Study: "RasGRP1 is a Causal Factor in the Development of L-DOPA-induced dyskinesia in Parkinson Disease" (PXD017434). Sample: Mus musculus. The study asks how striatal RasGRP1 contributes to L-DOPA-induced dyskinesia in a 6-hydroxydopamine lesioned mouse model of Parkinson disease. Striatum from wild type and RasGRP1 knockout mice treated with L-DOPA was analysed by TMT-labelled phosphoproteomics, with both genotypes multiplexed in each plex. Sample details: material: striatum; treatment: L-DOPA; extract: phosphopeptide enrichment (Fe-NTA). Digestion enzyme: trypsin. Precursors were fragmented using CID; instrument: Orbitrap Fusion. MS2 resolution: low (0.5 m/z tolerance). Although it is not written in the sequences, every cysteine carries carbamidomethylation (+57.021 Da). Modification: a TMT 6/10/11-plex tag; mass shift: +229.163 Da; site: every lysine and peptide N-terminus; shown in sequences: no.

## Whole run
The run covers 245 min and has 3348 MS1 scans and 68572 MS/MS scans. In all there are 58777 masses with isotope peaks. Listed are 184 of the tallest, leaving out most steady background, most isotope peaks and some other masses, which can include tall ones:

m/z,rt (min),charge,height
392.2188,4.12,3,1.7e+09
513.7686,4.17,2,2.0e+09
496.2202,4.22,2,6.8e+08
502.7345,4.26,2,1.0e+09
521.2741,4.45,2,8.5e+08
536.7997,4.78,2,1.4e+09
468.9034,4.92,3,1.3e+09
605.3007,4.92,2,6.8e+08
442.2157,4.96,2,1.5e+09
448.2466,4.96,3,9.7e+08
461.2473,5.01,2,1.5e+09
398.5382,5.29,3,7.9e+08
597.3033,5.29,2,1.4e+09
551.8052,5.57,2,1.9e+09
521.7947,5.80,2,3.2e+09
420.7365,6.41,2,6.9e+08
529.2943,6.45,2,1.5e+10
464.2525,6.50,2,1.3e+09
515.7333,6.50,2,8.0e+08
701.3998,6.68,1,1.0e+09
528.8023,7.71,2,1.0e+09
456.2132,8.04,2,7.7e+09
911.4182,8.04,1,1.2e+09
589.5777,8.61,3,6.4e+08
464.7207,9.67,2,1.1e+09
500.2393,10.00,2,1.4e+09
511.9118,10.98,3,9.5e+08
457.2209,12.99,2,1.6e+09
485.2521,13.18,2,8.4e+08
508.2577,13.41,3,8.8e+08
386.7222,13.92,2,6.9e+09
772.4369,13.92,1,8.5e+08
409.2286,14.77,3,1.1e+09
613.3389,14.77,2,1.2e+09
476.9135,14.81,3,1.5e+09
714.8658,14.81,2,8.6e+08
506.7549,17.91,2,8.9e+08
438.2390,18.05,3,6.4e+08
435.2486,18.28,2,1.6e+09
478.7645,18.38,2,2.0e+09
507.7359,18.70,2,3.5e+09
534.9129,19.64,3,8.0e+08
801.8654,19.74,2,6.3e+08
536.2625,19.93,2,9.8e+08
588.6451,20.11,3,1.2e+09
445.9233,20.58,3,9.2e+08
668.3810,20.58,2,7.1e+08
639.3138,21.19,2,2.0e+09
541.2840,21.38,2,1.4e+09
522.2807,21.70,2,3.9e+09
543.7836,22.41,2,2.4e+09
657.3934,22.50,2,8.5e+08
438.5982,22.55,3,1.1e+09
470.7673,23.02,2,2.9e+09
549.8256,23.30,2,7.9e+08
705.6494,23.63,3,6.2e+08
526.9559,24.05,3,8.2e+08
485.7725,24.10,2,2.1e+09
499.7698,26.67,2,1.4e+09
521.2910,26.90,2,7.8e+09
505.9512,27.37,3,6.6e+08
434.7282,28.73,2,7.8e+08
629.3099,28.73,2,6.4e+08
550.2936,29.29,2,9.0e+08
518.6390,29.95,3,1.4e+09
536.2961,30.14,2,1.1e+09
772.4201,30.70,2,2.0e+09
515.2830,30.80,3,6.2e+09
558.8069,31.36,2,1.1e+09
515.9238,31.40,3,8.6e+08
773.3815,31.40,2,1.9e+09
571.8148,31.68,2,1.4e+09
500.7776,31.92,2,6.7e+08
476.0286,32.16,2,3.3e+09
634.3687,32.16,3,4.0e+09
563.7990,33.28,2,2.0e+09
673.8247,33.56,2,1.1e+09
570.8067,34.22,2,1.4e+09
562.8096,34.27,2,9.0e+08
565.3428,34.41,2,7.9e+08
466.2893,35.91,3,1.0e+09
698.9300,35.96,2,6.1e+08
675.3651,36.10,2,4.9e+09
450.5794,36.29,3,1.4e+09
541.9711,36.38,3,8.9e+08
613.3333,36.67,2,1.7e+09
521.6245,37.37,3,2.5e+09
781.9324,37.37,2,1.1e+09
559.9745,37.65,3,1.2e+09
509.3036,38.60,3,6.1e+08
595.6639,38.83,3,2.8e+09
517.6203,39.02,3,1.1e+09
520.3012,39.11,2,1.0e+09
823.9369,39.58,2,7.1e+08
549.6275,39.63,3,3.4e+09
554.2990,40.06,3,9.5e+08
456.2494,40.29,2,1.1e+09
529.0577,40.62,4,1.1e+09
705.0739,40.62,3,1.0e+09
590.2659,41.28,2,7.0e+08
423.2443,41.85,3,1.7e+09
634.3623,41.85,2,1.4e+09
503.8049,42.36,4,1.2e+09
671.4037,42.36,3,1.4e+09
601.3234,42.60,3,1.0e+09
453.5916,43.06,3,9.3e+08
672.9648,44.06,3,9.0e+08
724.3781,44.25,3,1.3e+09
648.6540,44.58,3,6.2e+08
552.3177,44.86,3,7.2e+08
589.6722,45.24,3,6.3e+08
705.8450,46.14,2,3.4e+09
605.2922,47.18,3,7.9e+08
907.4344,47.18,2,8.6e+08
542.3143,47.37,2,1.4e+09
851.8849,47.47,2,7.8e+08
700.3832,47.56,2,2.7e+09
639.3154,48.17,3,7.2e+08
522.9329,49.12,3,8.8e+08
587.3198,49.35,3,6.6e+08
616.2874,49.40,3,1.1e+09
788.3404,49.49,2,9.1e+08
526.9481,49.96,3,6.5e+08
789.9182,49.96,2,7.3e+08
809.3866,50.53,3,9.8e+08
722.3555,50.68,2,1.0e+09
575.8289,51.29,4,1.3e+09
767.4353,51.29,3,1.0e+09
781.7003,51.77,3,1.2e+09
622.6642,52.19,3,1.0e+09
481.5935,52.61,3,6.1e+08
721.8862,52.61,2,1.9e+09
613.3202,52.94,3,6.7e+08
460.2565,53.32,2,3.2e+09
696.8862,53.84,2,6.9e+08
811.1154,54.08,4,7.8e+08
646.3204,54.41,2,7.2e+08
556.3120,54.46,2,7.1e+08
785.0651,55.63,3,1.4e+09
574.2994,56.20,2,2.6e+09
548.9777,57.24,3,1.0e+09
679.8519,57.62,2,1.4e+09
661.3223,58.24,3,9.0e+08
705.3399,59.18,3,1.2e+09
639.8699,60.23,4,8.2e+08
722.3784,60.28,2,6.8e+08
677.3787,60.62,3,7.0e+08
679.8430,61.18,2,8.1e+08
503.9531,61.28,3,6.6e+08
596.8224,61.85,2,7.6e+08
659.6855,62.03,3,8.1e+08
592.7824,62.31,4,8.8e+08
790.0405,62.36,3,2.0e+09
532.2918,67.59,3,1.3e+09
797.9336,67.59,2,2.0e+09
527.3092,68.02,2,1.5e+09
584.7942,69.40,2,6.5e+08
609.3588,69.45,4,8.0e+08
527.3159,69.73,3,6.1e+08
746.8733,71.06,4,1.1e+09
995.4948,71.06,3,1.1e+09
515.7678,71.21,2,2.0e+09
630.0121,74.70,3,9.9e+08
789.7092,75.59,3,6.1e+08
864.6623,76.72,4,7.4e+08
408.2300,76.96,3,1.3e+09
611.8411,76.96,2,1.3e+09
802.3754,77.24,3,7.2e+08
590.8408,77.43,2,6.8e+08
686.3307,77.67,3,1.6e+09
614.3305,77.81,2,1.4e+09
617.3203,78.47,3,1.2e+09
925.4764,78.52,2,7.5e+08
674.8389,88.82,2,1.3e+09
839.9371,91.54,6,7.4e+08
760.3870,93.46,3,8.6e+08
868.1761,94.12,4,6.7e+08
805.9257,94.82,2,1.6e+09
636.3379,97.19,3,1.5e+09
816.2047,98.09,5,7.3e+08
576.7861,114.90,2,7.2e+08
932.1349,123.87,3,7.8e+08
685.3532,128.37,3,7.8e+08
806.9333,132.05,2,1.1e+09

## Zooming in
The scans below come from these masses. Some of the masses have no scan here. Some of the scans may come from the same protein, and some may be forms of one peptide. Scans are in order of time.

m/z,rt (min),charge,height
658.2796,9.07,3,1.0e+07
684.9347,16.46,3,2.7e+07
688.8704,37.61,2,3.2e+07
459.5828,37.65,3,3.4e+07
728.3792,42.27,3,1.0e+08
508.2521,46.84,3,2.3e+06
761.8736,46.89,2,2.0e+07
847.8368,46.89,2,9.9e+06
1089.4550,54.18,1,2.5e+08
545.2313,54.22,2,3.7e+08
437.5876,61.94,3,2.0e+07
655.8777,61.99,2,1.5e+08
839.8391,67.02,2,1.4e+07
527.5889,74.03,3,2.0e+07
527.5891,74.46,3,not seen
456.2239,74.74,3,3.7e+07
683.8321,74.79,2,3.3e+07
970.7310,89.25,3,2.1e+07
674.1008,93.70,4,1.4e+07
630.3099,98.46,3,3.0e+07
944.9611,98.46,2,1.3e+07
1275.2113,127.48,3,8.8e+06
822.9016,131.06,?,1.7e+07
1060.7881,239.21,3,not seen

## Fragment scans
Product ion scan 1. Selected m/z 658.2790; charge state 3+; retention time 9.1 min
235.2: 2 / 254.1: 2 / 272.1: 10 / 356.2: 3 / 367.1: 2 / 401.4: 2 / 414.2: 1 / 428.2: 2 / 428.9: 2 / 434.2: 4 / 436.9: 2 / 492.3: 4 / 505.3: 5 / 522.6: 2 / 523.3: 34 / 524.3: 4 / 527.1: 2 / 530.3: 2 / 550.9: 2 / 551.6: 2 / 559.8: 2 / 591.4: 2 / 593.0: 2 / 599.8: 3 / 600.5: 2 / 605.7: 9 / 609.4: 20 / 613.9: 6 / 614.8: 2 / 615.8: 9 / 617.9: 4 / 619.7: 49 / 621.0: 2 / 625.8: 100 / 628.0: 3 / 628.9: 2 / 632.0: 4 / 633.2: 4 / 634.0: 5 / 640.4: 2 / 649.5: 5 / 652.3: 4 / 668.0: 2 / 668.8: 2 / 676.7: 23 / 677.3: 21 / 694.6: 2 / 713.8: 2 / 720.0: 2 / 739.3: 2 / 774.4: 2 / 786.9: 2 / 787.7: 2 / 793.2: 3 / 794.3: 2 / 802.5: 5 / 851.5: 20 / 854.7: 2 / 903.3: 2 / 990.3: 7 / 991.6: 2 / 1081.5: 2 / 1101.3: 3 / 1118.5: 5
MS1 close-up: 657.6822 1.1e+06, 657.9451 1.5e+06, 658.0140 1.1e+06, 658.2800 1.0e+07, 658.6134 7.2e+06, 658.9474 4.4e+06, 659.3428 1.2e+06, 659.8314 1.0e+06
Candidate: HSS(ph)PHQSEDEEEPR
Posterior probability: 75%
Close rivals: HS(ph)SPHQSEDEEEPR (confidence 25%)
The site of the modification is ambiguous.
From: Glycogen [starch] synthase, muscle (Gys1, Q9Z1E4)
Fragment annotation under the best match: 272.1: y2+ | 367.1: b1+ | 401.4: y3+ | 428.2: b5++ | 523.3: b3-H3PO4+ | 524.3: b3-H3PO4+ isotope | 559.8: y9++ | 619.7: y10-H2O++ or y10-NH3++ | 625.8: precursor-H3PO4+++ | 676.7: y11++ | 774.4: y6+ | 802.5: b12-H3PO4++ | 851.5: b12++ | 903.3: y7+ | 990.3: y8+ | 1118.5: y9+

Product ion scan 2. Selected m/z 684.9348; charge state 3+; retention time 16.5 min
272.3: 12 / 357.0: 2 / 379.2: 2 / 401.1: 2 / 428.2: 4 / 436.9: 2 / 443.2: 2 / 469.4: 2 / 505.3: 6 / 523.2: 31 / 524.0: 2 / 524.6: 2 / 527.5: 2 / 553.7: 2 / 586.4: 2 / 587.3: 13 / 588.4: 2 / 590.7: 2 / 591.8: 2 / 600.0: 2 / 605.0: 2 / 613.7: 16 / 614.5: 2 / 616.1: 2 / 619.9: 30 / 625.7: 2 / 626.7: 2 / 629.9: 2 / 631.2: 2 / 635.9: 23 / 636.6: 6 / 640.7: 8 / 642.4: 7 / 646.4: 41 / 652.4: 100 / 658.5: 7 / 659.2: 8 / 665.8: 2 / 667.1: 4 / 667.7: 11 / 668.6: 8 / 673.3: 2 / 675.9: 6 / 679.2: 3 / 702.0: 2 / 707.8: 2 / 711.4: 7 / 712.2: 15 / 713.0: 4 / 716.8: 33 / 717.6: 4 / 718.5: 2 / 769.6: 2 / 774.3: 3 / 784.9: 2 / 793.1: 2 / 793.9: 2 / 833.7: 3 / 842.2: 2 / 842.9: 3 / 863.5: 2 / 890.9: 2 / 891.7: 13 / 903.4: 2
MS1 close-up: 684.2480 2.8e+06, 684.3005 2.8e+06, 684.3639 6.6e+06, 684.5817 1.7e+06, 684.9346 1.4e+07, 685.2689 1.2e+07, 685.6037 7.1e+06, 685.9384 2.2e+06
Candidate: HSS(ph)PHQS(ph)EDEEEPR
Posterior probability: 70%
Close rivals: HS(ph)SPHQS(ph)EDEEEPR (confidence 25%)
The site of the modification is ambiguous.
From: Glycogen [starch] synthase, muscle (Gys1, Q9Z1E4)
Fragment annotation under the best match: 272.3: y2+ | 379.2: b5-H3PO4++ | 428.2: b5++ | 523.2: b3-H3PO4+ | 600.0: y9++ | 640.7: b8++ | 652.4: precursor-H3PO4+++ | 667.7: y11-H3PO4++ | 716.8: y11++ | 774.3: y6+ | 842.2: b12-H3PO4++ | 891.7: b12++

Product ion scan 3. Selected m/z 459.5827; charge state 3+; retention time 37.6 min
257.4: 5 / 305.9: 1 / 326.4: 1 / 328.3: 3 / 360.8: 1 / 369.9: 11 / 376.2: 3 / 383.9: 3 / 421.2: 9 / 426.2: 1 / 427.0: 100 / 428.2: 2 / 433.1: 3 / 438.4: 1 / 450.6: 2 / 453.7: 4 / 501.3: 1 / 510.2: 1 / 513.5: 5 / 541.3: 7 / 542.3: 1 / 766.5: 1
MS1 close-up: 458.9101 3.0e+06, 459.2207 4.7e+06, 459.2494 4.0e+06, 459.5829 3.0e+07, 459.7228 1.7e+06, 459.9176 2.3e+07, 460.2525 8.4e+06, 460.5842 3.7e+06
Candidate: AIGS(ph)EPHK
Posterior probability: 99%
From: Matrilin-2 (Matn2, O08746)
Fragment annotation: 257.4: y2++ | 369.9: y4++ | 376.2: y1+ | 383.9: b6-H3PO4++ | 427.0: precursor-H3PO4+++ | 513.5: y2+ | 766.5: b6-H3PO4+

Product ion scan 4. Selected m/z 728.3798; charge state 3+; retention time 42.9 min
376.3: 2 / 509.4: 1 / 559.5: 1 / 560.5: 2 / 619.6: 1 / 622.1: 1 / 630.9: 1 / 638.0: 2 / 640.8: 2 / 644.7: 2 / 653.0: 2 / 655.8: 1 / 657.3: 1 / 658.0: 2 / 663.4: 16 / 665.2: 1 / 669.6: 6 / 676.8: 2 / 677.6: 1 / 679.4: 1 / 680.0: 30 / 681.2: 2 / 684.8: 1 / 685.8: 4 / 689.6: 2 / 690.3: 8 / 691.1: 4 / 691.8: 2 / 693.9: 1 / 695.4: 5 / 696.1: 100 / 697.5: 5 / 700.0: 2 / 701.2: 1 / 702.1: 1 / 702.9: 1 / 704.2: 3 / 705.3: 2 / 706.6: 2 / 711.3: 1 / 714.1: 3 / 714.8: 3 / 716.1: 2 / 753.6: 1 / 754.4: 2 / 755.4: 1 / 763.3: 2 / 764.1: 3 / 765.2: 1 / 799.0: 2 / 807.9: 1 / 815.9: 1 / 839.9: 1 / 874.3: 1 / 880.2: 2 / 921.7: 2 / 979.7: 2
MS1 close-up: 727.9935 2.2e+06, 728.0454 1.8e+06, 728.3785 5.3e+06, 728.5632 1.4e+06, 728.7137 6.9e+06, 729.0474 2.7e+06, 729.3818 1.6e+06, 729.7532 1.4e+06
Candidate: not identified

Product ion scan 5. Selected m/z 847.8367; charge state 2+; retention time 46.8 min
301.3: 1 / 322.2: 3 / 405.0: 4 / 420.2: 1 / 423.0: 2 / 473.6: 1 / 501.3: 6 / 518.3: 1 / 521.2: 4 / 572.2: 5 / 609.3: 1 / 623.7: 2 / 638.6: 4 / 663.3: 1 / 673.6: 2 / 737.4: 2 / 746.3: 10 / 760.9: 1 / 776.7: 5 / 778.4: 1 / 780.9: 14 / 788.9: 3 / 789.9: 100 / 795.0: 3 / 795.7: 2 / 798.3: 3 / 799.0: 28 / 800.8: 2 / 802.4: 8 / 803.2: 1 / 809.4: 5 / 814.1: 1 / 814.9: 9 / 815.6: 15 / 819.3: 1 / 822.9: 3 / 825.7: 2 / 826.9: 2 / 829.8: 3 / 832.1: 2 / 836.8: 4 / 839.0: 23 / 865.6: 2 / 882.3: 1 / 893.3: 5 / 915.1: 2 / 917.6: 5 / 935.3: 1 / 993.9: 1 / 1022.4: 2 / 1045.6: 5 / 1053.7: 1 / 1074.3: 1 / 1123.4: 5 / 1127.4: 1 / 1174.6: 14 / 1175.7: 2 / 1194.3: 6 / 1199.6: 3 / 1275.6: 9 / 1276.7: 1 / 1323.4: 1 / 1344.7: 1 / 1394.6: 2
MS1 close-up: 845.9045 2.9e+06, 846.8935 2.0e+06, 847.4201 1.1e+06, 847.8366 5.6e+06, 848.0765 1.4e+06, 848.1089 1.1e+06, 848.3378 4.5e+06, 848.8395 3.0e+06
Candidate: AAEATEDQETS(ph)M(ox)S
Posterior probability: 65%
Close rivals: AAEATEDQETSM(ox)S(ph) (confidence 30%)
The site of the modification is ambiguous.
From: Caytaxin (Atcay, Q8BHE3)
Fragment annotation under the best match: 322.2: y3-H3PO4+ | 501.3: b3+ | 521.2: y4+ | 572.2: b4+ | 673.6: b5+ | 799.0: precursor-H3PO4++ | 802.4: b6+ | 803.2: b6+ isotope | 839.0: precursor-H2O++ | 893.3: y7+ | 917.6: b7+ | 1045.6: b8+ | 1123.4: y9+ | 1174.6: b9+ | 1175.7: b9+ isotope | 1194.3: y10+ | 1275.6: b10+ | 1276.7: b10+ isotope | 1344.7: b11-H3PO4+ | 1394.6: y12+

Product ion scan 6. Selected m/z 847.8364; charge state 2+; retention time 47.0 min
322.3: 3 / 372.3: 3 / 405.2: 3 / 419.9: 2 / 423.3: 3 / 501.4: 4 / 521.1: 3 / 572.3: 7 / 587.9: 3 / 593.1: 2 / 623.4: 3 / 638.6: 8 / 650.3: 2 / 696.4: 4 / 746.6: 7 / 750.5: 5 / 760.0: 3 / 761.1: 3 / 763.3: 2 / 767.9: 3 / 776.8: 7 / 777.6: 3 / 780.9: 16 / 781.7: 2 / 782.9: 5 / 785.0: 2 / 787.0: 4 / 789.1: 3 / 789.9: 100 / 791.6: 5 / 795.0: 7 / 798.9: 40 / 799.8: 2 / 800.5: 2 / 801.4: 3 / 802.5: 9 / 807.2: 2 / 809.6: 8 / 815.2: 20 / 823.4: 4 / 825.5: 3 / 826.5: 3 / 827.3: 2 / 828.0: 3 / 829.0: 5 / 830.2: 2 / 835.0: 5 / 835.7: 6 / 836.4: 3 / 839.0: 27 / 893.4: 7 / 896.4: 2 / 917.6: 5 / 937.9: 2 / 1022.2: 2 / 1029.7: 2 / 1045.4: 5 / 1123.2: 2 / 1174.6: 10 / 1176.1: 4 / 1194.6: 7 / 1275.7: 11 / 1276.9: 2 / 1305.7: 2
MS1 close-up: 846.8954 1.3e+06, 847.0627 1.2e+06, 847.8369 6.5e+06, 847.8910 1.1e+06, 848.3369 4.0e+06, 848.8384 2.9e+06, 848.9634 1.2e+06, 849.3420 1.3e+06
Candidate: AAEATEDQETS(ph)M(ox)S
Posterior probability: 80%
Close rivals: AAEATEDQETSM(ox)S(ph) (confidence 15%)
The site of the modification is ambiguous.
From: Caytaxin (Atcay, Q8BHE3)
Fragment annotation under the best match: 322.3: y3-H3PO4+ | 372.3: b2+ | 423.3: y4-H3PO4+ | 501.4: b3+ | 521.1: y4+ | 572.3: b4+ | 650.3: y5+ | 798.9: precursor-H3PO4++ | 802.5: b6+ | 839.0: precursor-H2O++ | 893.4: y7+ | 917.6: b7+ | 1174.6: b9+ | 1194.6: y10+ | 1275.7: b10+

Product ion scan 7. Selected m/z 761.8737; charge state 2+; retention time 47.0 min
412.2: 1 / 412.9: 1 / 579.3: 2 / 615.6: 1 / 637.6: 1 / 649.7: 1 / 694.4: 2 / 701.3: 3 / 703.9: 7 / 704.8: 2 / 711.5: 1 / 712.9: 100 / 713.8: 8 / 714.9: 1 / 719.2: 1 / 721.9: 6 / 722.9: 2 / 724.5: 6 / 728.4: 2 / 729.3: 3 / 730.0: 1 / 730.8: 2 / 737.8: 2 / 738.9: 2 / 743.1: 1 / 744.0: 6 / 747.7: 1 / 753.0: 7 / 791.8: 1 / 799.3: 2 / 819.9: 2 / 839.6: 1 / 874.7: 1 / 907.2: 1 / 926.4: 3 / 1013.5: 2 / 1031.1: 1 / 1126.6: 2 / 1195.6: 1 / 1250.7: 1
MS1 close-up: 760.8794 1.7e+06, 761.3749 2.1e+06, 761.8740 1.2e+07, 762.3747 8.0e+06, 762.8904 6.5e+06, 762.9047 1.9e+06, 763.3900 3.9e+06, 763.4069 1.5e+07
Candidate: S(ph)ISSDSSSSK
Posterior probability: 98%
From: G protein-regulated inducer of neurite outgrowth 3 (Gprin3, Q8BWS5)
Fragment annotation: 701.3: b5-H3PO4+ | 712.9: precursor-H3PO4++ | 724.5: y5+ | 753.0: precursor-H2O++ | 926.4: y7+ | 1013.5: y8+

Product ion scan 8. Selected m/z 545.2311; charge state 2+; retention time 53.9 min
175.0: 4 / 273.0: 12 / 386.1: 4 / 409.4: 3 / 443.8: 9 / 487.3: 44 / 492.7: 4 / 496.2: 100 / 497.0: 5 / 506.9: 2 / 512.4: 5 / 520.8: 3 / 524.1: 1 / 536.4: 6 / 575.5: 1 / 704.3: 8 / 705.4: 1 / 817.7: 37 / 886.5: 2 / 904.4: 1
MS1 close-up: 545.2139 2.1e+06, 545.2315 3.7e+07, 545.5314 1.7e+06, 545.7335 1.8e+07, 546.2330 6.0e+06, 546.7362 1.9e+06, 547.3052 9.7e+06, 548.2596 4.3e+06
Candidate: TDEEIS(ph)S
Posterior probability: 65%
Close rivals: TDEEISS(ph) (confidence 30%)
The site of the modification is ambiguous.
From: Syntaxin-binding protein 1 (Stxbp1, O08599)
Fragment annotation under the best match: 175.0: y2-H3PO4+ | 273.0: y2+ | 386.1: y3+ | 443.8: b6-H3PO4++ | 496.2: precursor-H3PO4++ | 536.4: precursor-H2O++ | 704.3: b4+ | 705.4: b4+ isotope | 817.7: b5+ | 886.5: b6-H3PO4+

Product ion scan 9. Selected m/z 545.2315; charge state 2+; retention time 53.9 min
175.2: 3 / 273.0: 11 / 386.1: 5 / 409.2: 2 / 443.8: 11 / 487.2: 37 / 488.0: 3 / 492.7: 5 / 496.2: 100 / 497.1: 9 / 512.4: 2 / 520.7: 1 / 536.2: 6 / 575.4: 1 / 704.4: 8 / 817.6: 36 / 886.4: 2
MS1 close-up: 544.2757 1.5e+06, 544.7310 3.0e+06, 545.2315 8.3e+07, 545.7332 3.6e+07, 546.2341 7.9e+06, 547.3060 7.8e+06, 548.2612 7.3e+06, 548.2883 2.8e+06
Candidate: TDEEIS(ph)S
Posterior probability: 95%
From: Syntaxin-binding protein 1 (Stxbp1, O08599)
Fragment annotation: 175.2: y2-H3PO4+ | 273.0: y2+ | 386.1: y3+ | 496.2: precursor-H3PO4++ | 536.2: precursor-H2O++ | 575.4: b3+ | 704.4: b4+ | 817.6: b5+ | 886.4: b6-H3PO4+

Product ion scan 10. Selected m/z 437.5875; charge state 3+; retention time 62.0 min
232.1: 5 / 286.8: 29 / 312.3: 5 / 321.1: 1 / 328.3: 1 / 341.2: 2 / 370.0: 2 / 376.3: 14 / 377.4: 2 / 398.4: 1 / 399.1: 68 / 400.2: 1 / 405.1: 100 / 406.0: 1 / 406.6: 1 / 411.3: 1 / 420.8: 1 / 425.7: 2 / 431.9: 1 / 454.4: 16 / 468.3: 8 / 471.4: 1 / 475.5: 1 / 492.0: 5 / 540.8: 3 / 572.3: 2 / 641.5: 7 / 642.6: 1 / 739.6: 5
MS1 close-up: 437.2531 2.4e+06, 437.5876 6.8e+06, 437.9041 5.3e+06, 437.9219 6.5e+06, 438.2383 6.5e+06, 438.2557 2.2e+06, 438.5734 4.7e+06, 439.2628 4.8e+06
Candidate: IQS(ph)TPVK
Posterior probability: 85%
From: Ras-related protein Rab-1A (Rab1a, P62821)
Fragment annotation: 286.8: y3++ | 376.3: y1+ | 377.4: y1+ isotope | 405.1: precursor-H3PO4+++ | 454.4: b2-NH3+ | 468.3: b6++ | 572.3: y3+ | 641.5: b4-H3PO4+ | 642.6: b4-H3PO4+ isotope | 739.6: b4+

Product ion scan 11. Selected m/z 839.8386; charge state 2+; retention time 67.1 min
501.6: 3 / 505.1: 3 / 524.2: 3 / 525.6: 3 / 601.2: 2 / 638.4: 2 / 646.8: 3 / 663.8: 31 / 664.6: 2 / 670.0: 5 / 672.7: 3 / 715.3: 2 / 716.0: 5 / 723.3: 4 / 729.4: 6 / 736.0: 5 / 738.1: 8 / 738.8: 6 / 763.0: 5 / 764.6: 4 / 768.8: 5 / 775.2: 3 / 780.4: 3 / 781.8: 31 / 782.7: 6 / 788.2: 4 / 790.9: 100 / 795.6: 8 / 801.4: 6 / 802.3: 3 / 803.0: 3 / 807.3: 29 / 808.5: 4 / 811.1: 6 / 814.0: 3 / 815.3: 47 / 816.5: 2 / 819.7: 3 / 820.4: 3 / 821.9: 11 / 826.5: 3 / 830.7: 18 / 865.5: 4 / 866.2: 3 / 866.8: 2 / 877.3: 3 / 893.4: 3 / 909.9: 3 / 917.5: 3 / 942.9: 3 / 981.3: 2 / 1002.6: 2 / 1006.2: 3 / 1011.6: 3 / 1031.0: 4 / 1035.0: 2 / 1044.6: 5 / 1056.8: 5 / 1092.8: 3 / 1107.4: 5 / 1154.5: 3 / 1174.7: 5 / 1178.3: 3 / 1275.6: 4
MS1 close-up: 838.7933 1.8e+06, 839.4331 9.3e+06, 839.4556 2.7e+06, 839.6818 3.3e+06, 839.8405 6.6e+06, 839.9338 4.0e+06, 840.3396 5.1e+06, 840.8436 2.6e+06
Candidate: AAEATEDQETS(ph)MS
Posterior probability: 95%
From: Caytaxin (Atcay, Q8BHE3)
Fragment annotation: 505.1: y4+ | 790.9: precursor-H3PO4++ | 830.7: precursor-H2O++ | 877.3: y7+ | 917.5: b7+ | 1006.2: y8+ | 1107.4: y9+ | 1174.7: b9+ | 1178.3: y10+ | 1275.6: b10+

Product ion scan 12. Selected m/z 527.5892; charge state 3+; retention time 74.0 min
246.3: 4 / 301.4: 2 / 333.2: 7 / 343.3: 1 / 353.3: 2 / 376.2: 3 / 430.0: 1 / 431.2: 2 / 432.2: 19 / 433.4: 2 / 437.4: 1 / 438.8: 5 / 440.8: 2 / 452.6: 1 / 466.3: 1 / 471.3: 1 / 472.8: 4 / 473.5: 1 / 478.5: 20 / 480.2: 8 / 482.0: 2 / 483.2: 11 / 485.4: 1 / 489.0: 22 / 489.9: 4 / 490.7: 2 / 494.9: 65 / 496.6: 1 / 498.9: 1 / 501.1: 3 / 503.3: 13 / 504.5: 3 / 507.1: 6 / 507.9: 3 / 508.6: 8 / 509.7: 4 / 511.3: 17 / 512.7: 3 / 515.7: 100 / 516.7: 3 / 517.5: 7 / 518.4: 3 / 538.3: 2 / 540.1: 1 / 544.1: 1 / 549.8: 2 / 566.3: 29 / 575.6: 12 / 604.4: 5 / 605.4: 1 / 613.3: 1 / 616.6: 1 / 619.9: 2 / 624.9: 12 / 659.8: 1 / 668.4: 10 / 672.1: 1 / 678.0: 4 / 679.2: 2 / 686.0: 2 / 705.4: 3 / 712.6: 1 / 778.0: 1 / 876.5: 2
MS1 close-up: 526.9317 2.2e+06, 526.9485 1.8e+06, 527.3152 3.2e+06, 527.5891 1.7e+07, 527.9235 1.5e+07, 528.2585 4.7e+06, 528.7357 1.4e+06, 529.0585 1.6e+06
Candidate: SSAS(ph)FSTTAVSAR
Posterior probability: 50%
Close rivals: SS(ph)ASFSTTAVSAR (confidence 15%); SSASFS(ph)TTAVSAR (confidence 15%); S(ph)SASFSTTAVSAR (confidence 15%)
The site of the modification is ambiguous.
From: Syntaxin-binding protein 1 (Stxbp1, O08599)
Fragment annotation under the best match: 246.3: y2+ | 333.2: y3+ | 353.3: y7++ | 376.2: a2+ | 432.2: y4+ | 433.4: y4+ isotope | 438.8: b6++ | 480.2: b7-H2O++ | 489.0: b7++ | 494.9: precursor-H3PO4+++ | 503.3: y5+ | 566.3: b9-H2O++ | 575.6: b9++ or b10-H3PO4++ | 604.4: y6+ | 605.4: y6+ isotope | 624.9: b10++ | 668.4: b11++ | 705.4: y7+ | 876.5: b6+

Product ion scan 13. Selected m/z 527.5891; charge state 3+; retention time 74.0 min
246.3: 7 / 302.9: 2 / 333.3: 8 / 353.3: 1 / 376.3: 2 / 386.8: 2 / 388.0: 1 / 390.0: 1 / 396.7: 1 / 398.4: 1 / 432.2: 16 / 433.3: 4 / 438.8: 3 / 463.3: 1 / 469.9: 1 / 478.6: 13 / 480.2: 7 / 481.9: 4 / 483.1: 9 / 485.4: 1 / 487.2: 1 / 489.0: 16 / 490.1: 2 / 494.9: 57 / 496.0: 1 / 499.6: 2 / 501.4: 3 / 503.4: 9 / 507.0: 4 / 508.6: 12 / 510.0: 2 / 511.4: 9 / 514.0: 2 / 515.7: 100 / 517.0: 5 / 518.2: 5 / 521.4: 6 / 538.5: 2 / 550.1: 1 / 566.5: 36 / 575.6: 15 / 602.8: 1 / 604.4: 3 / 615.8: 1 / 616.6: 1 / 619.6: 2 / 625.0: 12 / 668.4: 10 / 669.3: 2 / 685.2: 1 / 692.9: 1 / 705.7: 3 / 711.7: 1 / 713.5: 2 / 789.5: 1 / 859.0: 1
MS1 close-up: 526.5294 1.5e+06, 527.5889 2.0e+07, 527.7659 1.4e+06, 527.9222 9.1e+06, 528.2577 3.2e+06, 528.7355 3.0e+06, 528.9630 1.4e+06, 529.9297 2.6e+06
Candidate: SSAS(ph)FSTTAVSAR
Posterior probability: 50%
Close rivals: SS(ph)ASFSTTAVSAR (confidence 30%); S(ph)SASFSTTAVSAR (confidence 10%); SSASFS(ph)TTAVSAR (confidence 5%)
The site of the modification is ambiguous.
From: Syntaxin-binding protein 1 (Stxbp1, O08599)
Fragment annotation under the best match: 246.3: y2+ | 333.3: y3+ | 376.3: a2+ | 432.2: y4+ | 433.3: y4+ isotope | 438.8: b6++ | 494.9: precursor-H3PO4+++ | 503.4: y5+ | 566.5: b9-H2O++ | 575.6: b9++ | 604.4: y6+ | 625.0: b10++ | 668.4: b11++

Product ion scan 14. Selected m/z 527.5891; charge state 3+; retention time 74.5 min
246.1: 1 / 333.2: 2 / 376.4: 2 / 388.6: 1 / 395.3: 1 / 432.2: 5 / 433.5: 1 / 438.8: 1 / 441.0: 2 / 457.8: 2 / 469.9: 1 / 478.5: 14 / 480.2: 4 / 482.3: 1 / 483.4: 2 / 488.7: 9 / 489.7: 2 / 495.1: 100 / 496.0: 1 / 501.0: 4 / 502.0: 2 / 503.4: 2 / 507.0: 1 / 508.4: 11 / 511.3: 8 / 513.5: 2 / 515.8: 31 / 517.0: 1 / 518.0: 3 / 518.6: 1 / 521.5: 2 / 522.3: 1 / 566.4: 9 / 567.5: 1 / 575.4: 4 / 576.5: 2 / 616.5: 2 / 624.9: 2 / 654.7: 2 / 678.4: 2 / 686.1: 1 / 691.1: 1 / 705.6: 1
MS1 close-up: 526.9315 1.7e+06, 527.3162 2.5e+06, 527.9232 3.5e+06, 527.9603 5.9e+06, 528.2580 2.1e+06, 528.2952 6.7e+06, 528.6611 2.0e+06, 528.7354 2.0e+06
Candidate: SSAS(ph)FSTTAVSAR
Posterior probability: 40%
Close rivals: SS(ph)ASFSTTAVSAR (confidence 25%); S(ph)SASFSTTAVSAR (confidence 20%); SSASFS(ph)TTAVSAR (confidence 15%)
The site of the modification is ambiguous.
From: Syntaxin-binding protein 1 (Stxbp1, O08599)
Fragment annotation under the best match: 432.2: y4+ | 480.2: b7-H2O++ | 495.1: precursor-H3PO4+++ | 503.4: y5+ | 566.4: b9-H2O++ | 575.4: b9++ | 624.9: b10++

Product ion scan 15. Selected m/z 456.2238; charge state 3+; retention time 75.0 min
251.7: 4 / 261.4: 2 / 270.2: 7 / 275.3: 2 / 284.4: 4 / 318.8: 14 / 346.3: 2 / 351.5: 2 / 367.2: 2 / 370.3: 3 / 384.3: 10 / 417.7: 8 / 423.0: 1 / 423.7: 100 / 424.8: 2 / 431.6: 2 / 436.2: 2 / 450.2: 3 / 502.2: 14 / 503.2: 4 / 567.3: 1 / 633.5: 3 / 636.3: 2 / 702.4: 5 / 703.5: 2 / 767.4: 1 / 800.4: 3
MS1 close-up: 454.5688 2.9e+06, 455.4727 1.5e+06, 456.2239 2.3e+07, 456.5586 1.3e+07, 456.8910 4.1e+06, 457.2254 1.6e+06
Candidate: HSIS(ph)MPVMR
Posterior probability: 90%
Close rivals: HS(ph)ISMPVMR (confidence 5%)
The site of the modification is ambiguous.
From: Tumor protein D52-like 2 (Tpd52l2, A2AUD5)
Fragment annotation under the best match: 251.7: y4++ | 284.4: b3++ | 318.8: b4-H3PO4++ | 367.2: b1+ | 384.3: b5-H3PO4++ | 423.7: precursor-H3PO4+++ | 502.2: y4+ | 503.2: y4+ isotope | 633.5: y5+ | 636.3: b4-H3PO4+ | 702.4: y6-H3PO4+ | 703.5: y6-H3PO4+ isotope | 767.4: b5-H3PO4+ | 800.4: y6+

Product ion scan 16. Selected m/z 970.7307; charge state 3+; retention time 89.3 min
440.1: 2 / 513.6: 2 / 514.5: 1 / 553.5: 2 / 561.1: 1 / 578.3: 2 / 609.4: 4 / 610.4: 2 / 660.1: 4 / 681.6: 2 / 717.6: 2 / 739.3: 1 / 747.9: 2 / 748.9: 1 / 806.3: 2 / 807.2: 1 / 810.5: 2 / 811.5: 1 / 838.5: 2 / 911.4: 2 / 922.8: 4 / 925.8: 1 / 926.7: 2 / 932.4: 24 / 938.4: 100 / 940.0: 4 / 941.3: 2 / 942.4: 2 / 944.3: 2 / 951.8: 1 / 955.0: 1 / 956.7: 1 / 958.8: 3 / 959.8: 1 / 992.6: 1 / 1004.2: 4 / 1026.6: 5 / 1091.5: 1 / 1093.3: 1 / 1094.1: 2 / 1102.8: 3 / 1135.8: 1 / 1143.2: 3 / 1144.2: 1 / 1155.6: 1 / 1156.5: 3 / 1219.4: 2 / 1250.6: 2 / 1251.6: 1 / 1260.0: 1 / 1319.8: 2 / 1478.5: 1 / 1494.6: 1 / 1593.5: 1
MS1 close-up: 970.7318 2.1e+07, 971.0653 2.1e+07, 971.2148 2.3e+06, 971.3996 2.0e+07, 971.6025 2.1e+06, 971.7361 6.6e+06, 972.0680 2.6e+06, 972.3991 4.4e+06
Candidate: YTDQS(ph)GEEEEDYESEEQLQHR
Posterior probability: 90%
Close rivals: YT(ph)DQSGEEEEDYESEEQLQHR (confidence 5%)
The site of the modification is ambiguous.
From: Ubiquinone biosynthesis protein COQ9, mitochondrial (Coq9, Q8K1Z0)
Fragment annotation under the best match: 440.1: y3+ | 609.4: b3+ | 610.4: b3+ isotope | 660.1: y10++ | 938.4: precursor-H3PO4+++ | 944.3: b6-NH3+ | 1004.2: y16++ | 1026.6: y8+ | 1102.8: y18-H3PO4++ | 1219.4: b8+ | 1319.8: b20-H3PO4++

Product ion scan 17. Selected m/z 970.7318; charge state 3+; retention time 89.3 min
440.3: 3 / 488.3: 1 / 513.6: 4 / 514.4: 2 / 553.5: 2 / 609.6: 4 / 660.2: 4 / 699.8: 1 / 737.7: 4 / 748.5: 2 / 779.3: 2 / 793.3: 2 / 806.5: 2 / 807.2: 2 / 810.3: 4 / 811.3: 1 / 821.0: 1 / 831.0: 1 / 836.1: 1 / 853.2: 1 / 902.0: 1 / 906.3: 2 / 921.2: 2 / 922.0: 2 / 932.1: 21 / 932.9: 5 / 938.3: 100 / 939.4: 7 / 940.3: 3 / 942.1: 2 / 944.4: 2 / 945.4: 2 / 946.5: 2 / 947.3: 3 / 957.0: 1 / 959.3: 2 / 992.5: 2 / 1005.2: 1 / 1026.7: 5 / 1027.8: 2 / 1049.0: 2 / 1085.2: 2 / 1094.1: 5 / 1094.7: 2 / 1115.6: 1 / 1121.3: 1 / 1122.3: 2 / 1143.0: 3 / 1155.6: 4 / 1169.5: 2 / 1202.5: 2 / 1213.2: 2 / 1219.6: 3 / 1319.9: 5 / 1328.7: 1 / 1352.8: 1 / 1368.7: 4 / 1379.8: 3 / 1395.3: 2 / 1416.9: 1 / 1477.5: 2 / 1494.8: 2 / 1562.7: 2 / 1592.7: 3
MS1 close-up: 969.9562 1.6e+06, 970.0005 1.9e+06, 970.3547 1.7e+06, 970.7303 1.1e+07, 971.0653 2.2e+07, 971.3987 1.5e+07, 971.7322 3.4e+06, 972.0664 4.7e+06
Same precursor as scan 16 and at about the same time. Shared peaks include scan 16's b3+, b8+, y3+, y8+ and y10++.
Candidate: YTDQS(ph)GEEEEDYESEEQLQHR
Posterior probability: 90%
Close rivals: YT(ph)DQSGEEEEDYESEEQLQHR (confidence 5%)
The site of the modification is ambiguous.
From: Ubiquinone biosynthesis protein COQ9, mitochondrial (Coq9, Q8K1Z0)
Fragment annotation under the best match: 440.3: y3+ | 553.5: y4+ | 609.6: b3+ | 660.2: y10++ | 806.5: b5-H3PO4+ | 938.3: precursor-H3PO4+++ | 992.5: b7-H3PO4+ | 1026.7: y8+ | 1027.8: y8+ isotope | 1155.6: y9+ | 1219.6: b8+ | 1319.9: b20-H3PO4++ | 1368.7: b20++ | 1379.8: b10-H3PO4+ | 1494.8: b11-H3PO4+ | 1562.7: y12+ | 1592.7: b11+

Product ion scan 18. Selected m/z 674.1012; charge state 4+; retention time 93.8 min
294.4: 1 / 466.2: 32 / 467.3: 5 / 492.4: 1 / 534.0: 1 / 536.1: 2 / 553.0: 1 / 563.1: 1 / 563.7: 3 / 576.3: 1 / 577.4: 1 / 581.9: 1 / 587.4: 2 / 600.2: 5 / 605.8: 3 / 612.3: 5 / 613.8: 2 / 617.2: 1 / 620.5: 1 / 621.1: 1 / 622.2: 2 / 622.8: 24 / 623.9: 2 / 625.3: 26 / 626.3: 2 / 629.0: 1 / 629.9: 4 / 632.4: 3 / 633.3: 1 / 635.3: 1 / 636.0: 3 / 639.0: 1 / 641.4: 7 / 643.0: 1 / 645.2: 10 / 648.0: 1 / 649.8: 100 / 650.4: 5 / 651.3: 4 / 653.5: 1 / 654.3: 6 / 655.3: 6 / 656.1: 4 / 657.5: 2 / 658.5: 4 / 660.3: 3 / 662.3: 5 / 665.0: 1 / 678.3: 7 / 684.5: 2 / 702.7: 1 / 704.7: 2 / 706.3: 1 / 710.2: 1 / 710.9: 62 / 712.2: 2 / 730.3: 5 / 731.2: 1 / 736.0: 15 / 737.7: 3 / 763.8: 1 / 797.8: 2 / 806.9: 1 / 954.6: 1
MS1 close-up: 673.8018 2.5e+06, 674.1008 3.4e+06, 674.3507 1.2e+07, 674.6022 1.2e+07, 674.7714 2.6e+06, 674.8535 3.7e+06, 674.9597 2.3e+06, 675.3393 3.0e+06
Candidate: KPLSVSPSTDGLRS(ph)PS(ph)PPPR
Posterior probability: 98%
From: Isoform 2 of Sorbin and SH3 domain-containing protein 2 (Sorbs2, Q3UTJ2-2) (or a close relative)
Fragment annotation: 466.2: y4+ | 467.3: y4+ isotope | 612.3: y10++ | 622.8: b14-H3PO4+++ | 632.4: y6-H3PO4+ | 649.8: precursor-H3PO4++++ | 710.9: b16-H3PO4+++ | 730.3: y6+ | 731.2: y6+ isotope | 736.0: b10++

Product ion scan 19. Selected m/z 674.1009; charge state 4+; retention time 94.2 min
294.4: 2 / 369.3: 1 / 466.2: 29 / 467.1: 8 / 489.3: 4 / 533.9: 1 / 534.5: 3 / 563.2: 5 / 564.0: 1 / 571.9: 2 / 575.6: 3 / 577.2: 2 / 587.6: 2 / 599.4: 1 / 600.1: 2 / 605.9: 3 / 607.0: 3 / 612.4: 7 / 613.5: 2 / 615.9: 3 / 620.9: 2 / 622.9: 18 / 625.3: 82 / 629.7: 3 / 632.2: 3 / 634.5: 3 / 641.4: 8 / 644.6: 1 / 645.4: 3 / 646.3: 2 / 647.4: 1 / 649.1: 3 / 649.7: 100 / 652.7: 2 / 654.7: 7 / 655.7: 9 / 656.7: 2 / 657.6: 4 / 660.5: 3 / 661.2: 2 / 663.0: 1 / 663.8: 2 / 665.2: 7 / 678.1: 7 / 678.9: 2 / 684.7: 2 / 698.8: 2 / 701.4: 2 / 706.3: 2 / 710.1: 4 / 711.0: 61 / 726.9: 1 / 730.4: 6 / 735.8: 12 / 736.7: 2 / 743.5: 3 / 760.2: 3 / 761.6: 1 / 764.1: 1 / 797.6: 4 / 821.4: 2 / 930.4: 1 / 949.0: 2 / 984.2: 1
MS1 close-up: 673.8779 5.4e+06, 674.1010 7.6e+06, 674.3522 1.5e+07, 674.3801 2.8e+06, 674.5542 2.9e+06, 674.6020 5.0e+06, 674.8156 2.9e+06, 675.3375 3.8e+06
The same precursor as scan 18 and at about the same time. Recurring here: that scan's b10++, y4+, y6+ and y10++.
Candidate: KPLSVSPSTDGLRS(ph)PS(ph)PPPR
Posterior probability: 95%
From: Isoform 2 of Sorbin and SH3 domain-containing protein 2 (Sorbs2, Q3UTJ2-2) (or a close relative)
Fragment annotation: 466.2: y4+ | 467.1: y4+ isotope | 612.4: y10++ | 622.9: b14-H3PO4+++ | 632.2: y6-H3PO4+ | 649.7: precursor-H3PO4++++ | 655.7: b14+++ | 711.0: b16-H3PO4+++ | 730.4: y6+ | 735.8: b10++ | 797.6: b3+

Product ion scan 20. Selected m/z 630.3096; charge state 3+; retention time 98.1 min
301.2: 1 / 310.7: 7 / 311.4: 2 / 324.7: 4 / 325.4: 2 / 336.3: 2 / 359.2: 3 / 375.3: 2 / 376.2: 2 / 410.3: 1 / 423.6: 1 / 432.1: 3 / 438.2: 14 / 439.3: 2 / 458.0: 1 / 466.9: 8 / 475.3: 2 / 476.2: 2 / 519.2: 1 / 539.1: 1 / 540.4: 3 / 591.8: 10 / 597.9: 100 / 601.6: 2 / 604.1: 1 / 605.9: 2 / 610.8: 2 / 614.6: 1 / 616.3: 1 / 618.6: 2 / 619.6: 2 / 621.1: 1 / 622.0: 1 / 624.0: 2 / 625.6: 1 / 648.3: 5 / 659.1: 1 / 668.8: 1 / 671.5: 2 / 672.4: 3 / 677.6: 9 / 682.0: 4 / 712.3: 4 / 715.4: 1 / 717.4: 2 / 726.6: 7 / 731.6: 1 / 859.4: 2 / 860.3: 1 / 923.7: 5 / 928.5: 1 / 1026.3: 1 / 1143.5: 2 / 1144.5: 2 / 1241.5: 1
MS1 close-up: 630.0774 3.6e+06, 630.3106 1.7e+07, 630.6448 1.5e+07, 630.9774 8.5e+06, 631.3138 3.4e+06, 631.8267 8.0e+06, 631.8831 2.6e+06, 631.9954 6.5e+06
Candidate: AHPLSQS(ph)FSSYSIR
Posterior probability: 55%
Close rivals: AHPLS(ph)QSFSSYSIR (confidence 40%)
The site of the modification is ambiguous.
From: Tumor protein D52-like 2 (Tpd52l2, A2AUD5)
Fragment annotation under the best match: 324.7: b4++ | 432.1: b6++ | 438.2: b2+ | 439.3: b2+ isotope | 466.9: b7-H3PO4++ | 540.4: b8-H3PO4++ | 597.9: precursor-H3PO4+++ | 648.3: b4+ | 677.6: y12-H3PO4++ or y11++ | 712.3: y6+ | 726.6: y12++ | 859.4: y7+ | 860.3: y7+ isotope | 1143.5: y10-H3PO4+ | 1144.5: y10-H3PO4+ isotope

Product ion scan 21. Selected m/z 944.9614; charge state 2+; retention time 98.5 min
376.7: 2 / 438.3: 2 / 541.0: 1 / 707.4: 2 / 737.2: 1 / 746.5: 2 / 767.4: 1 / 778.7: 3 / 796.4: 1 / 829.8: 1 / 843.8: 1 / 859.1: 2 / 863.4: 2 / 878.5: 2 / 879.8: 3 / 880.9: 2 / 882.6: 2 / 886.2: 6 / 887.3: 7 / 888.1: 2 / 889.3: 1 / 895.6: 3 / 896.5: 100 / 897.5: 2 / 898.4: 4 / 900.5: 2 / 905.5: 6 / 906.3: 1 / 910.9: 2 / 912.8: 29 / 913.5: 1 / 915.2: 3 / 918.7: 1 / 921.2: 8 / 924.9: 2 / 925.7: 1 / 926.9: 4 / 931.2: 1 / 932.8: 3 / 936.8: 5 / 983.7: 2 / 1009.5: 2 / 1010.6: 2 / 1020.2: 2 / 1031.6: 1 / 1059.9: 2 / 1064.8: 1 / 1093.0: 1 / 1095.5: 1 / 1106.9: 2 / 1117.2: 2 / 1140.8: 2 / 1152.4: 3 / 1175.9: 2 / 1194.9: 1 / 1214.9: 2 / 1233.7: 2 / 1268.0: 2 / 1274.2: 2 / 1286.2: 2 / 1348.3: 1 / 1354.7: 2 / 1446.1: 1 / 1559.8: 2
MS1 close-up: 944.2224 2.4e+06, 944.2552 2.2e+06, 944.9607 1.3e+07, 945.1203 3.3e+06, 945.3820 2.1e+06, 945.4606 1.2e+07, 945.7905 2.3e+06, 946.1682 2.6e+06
Candidate: AHPLSQS(ph)FSSYSIR
Posterior probability: 50%
Close rivals: AHPLSQSFS(ph)SYSIR (confidence 10%); AHPLSQSFSS(ph)YSIR (confidence 10%); AHPLSQSFSSY(ph)SIR (confidence 5%)
The site of the modification is ambiguous.
From: Tumor protein D52-like 2 (Tpd52l2, A2AUD5), if the peptide is right
Fragment annotation under the best match: 438.3: b2+ | 707.4: a5+ | 863.4: b6+

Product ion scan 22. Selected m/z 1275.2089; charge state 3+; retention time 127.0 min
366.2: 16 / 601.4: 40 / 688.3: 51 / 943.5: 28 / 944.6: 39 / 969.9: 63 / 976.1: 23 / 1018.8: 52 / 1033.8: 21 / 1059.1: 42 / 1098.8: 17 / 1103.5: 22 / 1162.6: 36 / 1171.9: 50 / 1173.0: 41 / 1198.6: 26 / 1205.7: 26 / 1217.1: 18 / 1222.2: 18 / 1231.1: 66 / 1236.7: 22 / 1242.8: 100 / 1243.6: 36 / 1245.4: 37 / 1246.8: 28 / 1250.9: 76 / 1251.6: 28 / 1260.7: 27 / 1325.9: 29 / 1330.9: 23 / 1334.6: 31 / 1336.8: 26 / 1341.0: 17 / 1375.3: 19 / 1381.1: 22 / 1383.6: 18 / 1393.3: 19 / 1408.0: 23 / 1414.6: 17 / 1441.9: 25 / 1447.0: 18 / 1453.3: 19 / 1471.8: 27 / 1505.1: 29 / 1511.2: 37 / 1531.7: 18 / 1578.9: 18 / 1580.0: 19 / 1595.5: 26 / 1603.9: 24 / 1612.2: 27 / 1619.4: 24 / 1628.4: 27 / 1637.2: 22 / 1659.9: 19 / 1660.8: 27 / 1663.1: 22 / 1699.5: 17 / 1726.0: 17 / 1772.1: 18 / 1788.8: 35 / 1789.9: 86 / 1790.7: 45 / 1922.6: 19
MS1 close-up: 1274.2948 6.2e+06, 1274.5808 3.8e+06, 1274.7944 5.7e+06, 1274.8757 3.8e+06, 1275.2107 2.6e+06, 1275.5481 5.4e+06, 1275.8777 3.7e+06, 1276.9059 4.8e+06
Candidate: ELVGDTGSQEGDNEQPSGSETEEDPS(ph)AS(ph)PQK isolated at M+1
Posterior probability: 15%
Close rivals: ELVGDTGSQEGDNEQPSGSET(ph)EEDPS(ph)ASPQK isolated at M+1 (confidence 10%); ELVGDTGSQEGDNEQPS(ph)GS(ph)ETEEDPSASPQK isolated at M+1 (confidence 5%); ELVGDTGSQEGDNEQPS(ph)GSET(ph)EEDPSASPQK isolated at M+1 (confidence 5%)
The site of the modification is ambiguous.
From: Small integral membrane protein 13 (Smim13, E9Q942), if the peptide is right
Fragment annotation under the best match: 601.4: y3+ | 943.5: b16++ | 1059.1: b19++ | 1103.5: y7+ | 1245.4: b10+ | 1531.7: b13+ | 1660.8: b14+ | 1788.8: b15+

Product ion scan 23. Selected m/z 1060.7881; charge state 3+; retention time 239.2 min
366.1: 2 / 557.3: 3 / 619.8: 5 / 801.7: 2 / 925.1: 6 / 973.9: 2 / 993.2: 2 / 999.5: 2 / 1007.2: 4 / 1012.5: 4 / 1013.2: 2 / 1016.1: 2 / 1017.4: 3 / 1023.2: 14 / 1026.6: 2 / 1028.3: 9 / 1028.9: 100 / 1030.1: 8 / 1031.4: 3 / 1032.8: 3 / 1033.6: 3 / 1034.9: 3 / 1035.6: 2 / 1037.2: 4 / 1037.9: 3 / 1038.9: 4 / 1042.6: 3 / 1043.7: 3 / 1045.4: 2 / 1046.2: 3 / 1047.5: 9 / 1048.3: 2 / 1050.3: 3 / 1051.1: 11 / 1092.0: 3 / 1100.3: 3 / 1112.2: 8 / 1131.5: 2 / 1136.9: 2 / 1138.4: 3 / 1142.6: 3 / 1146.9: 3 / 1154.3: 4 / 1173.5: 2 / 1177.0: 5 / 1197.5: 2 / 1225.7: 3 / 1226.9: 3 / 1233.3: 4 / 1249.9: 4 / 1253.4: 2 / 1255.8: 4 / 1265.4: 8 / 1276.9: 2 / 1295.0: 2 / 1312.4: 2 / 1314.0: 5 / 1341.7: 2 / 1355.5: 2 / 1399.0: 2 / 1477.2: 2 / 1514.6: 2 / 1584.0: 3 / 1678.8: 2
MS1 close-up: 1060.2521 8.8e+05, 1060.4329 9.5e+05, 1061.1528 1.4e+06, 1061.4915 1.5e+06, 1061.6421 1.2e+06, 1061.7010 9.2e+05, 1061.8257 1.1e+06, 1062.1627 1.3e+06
Candidate: no reliable match

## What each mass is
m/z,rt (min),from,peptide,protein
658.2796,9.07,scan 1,HSS(ph)PHQSEDEEEPR (site uncertain),Gys1
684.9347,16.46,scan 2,HSS(ph)PHQS(ph)EDEEEPR (site uncertain),Gys1
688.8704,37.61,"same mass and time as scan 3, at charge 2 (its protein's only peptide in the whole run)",AIGS(ph)EPHK,Matn2 (rests on one peptide)
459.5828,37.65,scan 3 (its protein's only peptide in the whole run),AIGS(ph)EPHK,Matn2 (rests on one peptide)
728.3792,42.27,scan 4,unassigned,-
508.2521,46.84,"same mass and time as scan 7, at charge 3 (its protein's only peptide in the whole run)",S(ph)ISSDSSSSK,Gprin3 (rests on one peptide)
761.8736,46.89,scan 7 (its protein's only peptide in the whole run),S(ph)ISSDSSSSK,Gprin3 (rests on one peptide)
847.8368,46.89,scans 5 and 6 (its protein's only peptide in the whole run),AAEATEDQETS(ph)M(ox)S (site uncertain),Atcay (rests on one peptide)
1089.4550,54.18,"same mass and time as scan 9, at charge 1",TDEEIS(ph)S,Stxbp1
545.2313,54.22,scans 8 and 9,TDEEIS(ph)S,Stxbp1
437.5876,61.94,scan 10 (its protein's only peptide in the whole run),IQS(ph)TPVK,Rab1a (rests on one peptide)
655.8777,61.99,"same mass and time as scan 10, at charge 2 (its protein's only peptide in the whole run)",IQS(ph)TPVK,Rab1a (rests on one peptide)
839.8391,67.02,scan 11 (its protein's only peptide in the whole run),AAEATEDQETS(ph)MS,Atcay (rests on one peptide)
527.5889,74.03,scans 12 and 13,SSAS(ph)FSTTAVSAR (site uncertain),Stxbp1
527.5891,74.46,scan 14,SSAS(ph)FSTTAVSAR (site uncertain),Stxbp1
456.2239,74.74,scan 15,HSIS(ph)MPVMR (site uncertain),Tpd52l2
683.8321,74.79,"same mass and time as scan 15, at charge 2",HSIS(ph)MPVMR (site uncertain),Tpd52l2
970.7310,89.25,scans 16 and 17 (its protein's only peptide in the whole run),YTDQS(ph)GEEEEDYESEEQLQHR (site uncertain),Coq9 (rests on one peptide)
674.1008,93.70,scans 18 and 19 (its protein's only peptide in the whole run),KPLSVSPSTDGLRS(ph)PS(ph)PPPR,Sorbs2 (or a close relative) (rests on one peptide)
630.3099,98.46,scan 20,AHPLSQS(ph)FSSYSIR (site uncertain),Tpd52l2
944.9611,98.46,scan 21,AHPLSQS(ph)FSSYSIR (uncertain),"Tpd52l2, if the peptide is right"
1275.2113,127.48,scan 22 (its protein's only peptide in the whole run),ELVGDTGSQEGDNEQPSGSETEEDPS(ph)AS(ph)PQK isolated at M+1 (only a guess),"Smim13, if the peptide is right (rests on one peptide)"
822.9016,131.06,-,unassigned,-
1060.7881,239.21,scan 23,unassigned,-

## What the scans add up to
- Scans 8, 9, 12, 13 and 14: 2 peptides of Syntaxin-binding protein 1 (Stxbp1, O08599). These scans cover residues 506-518 and 588-594 of its 594 residues.
- Scans 15 and 20: 2 peptides of Tumor protein D52-like 2 (Tpd52l2, A2AUD5). These scans cover residues 160-182 of its 229 residues. Scan 21 may belong here too.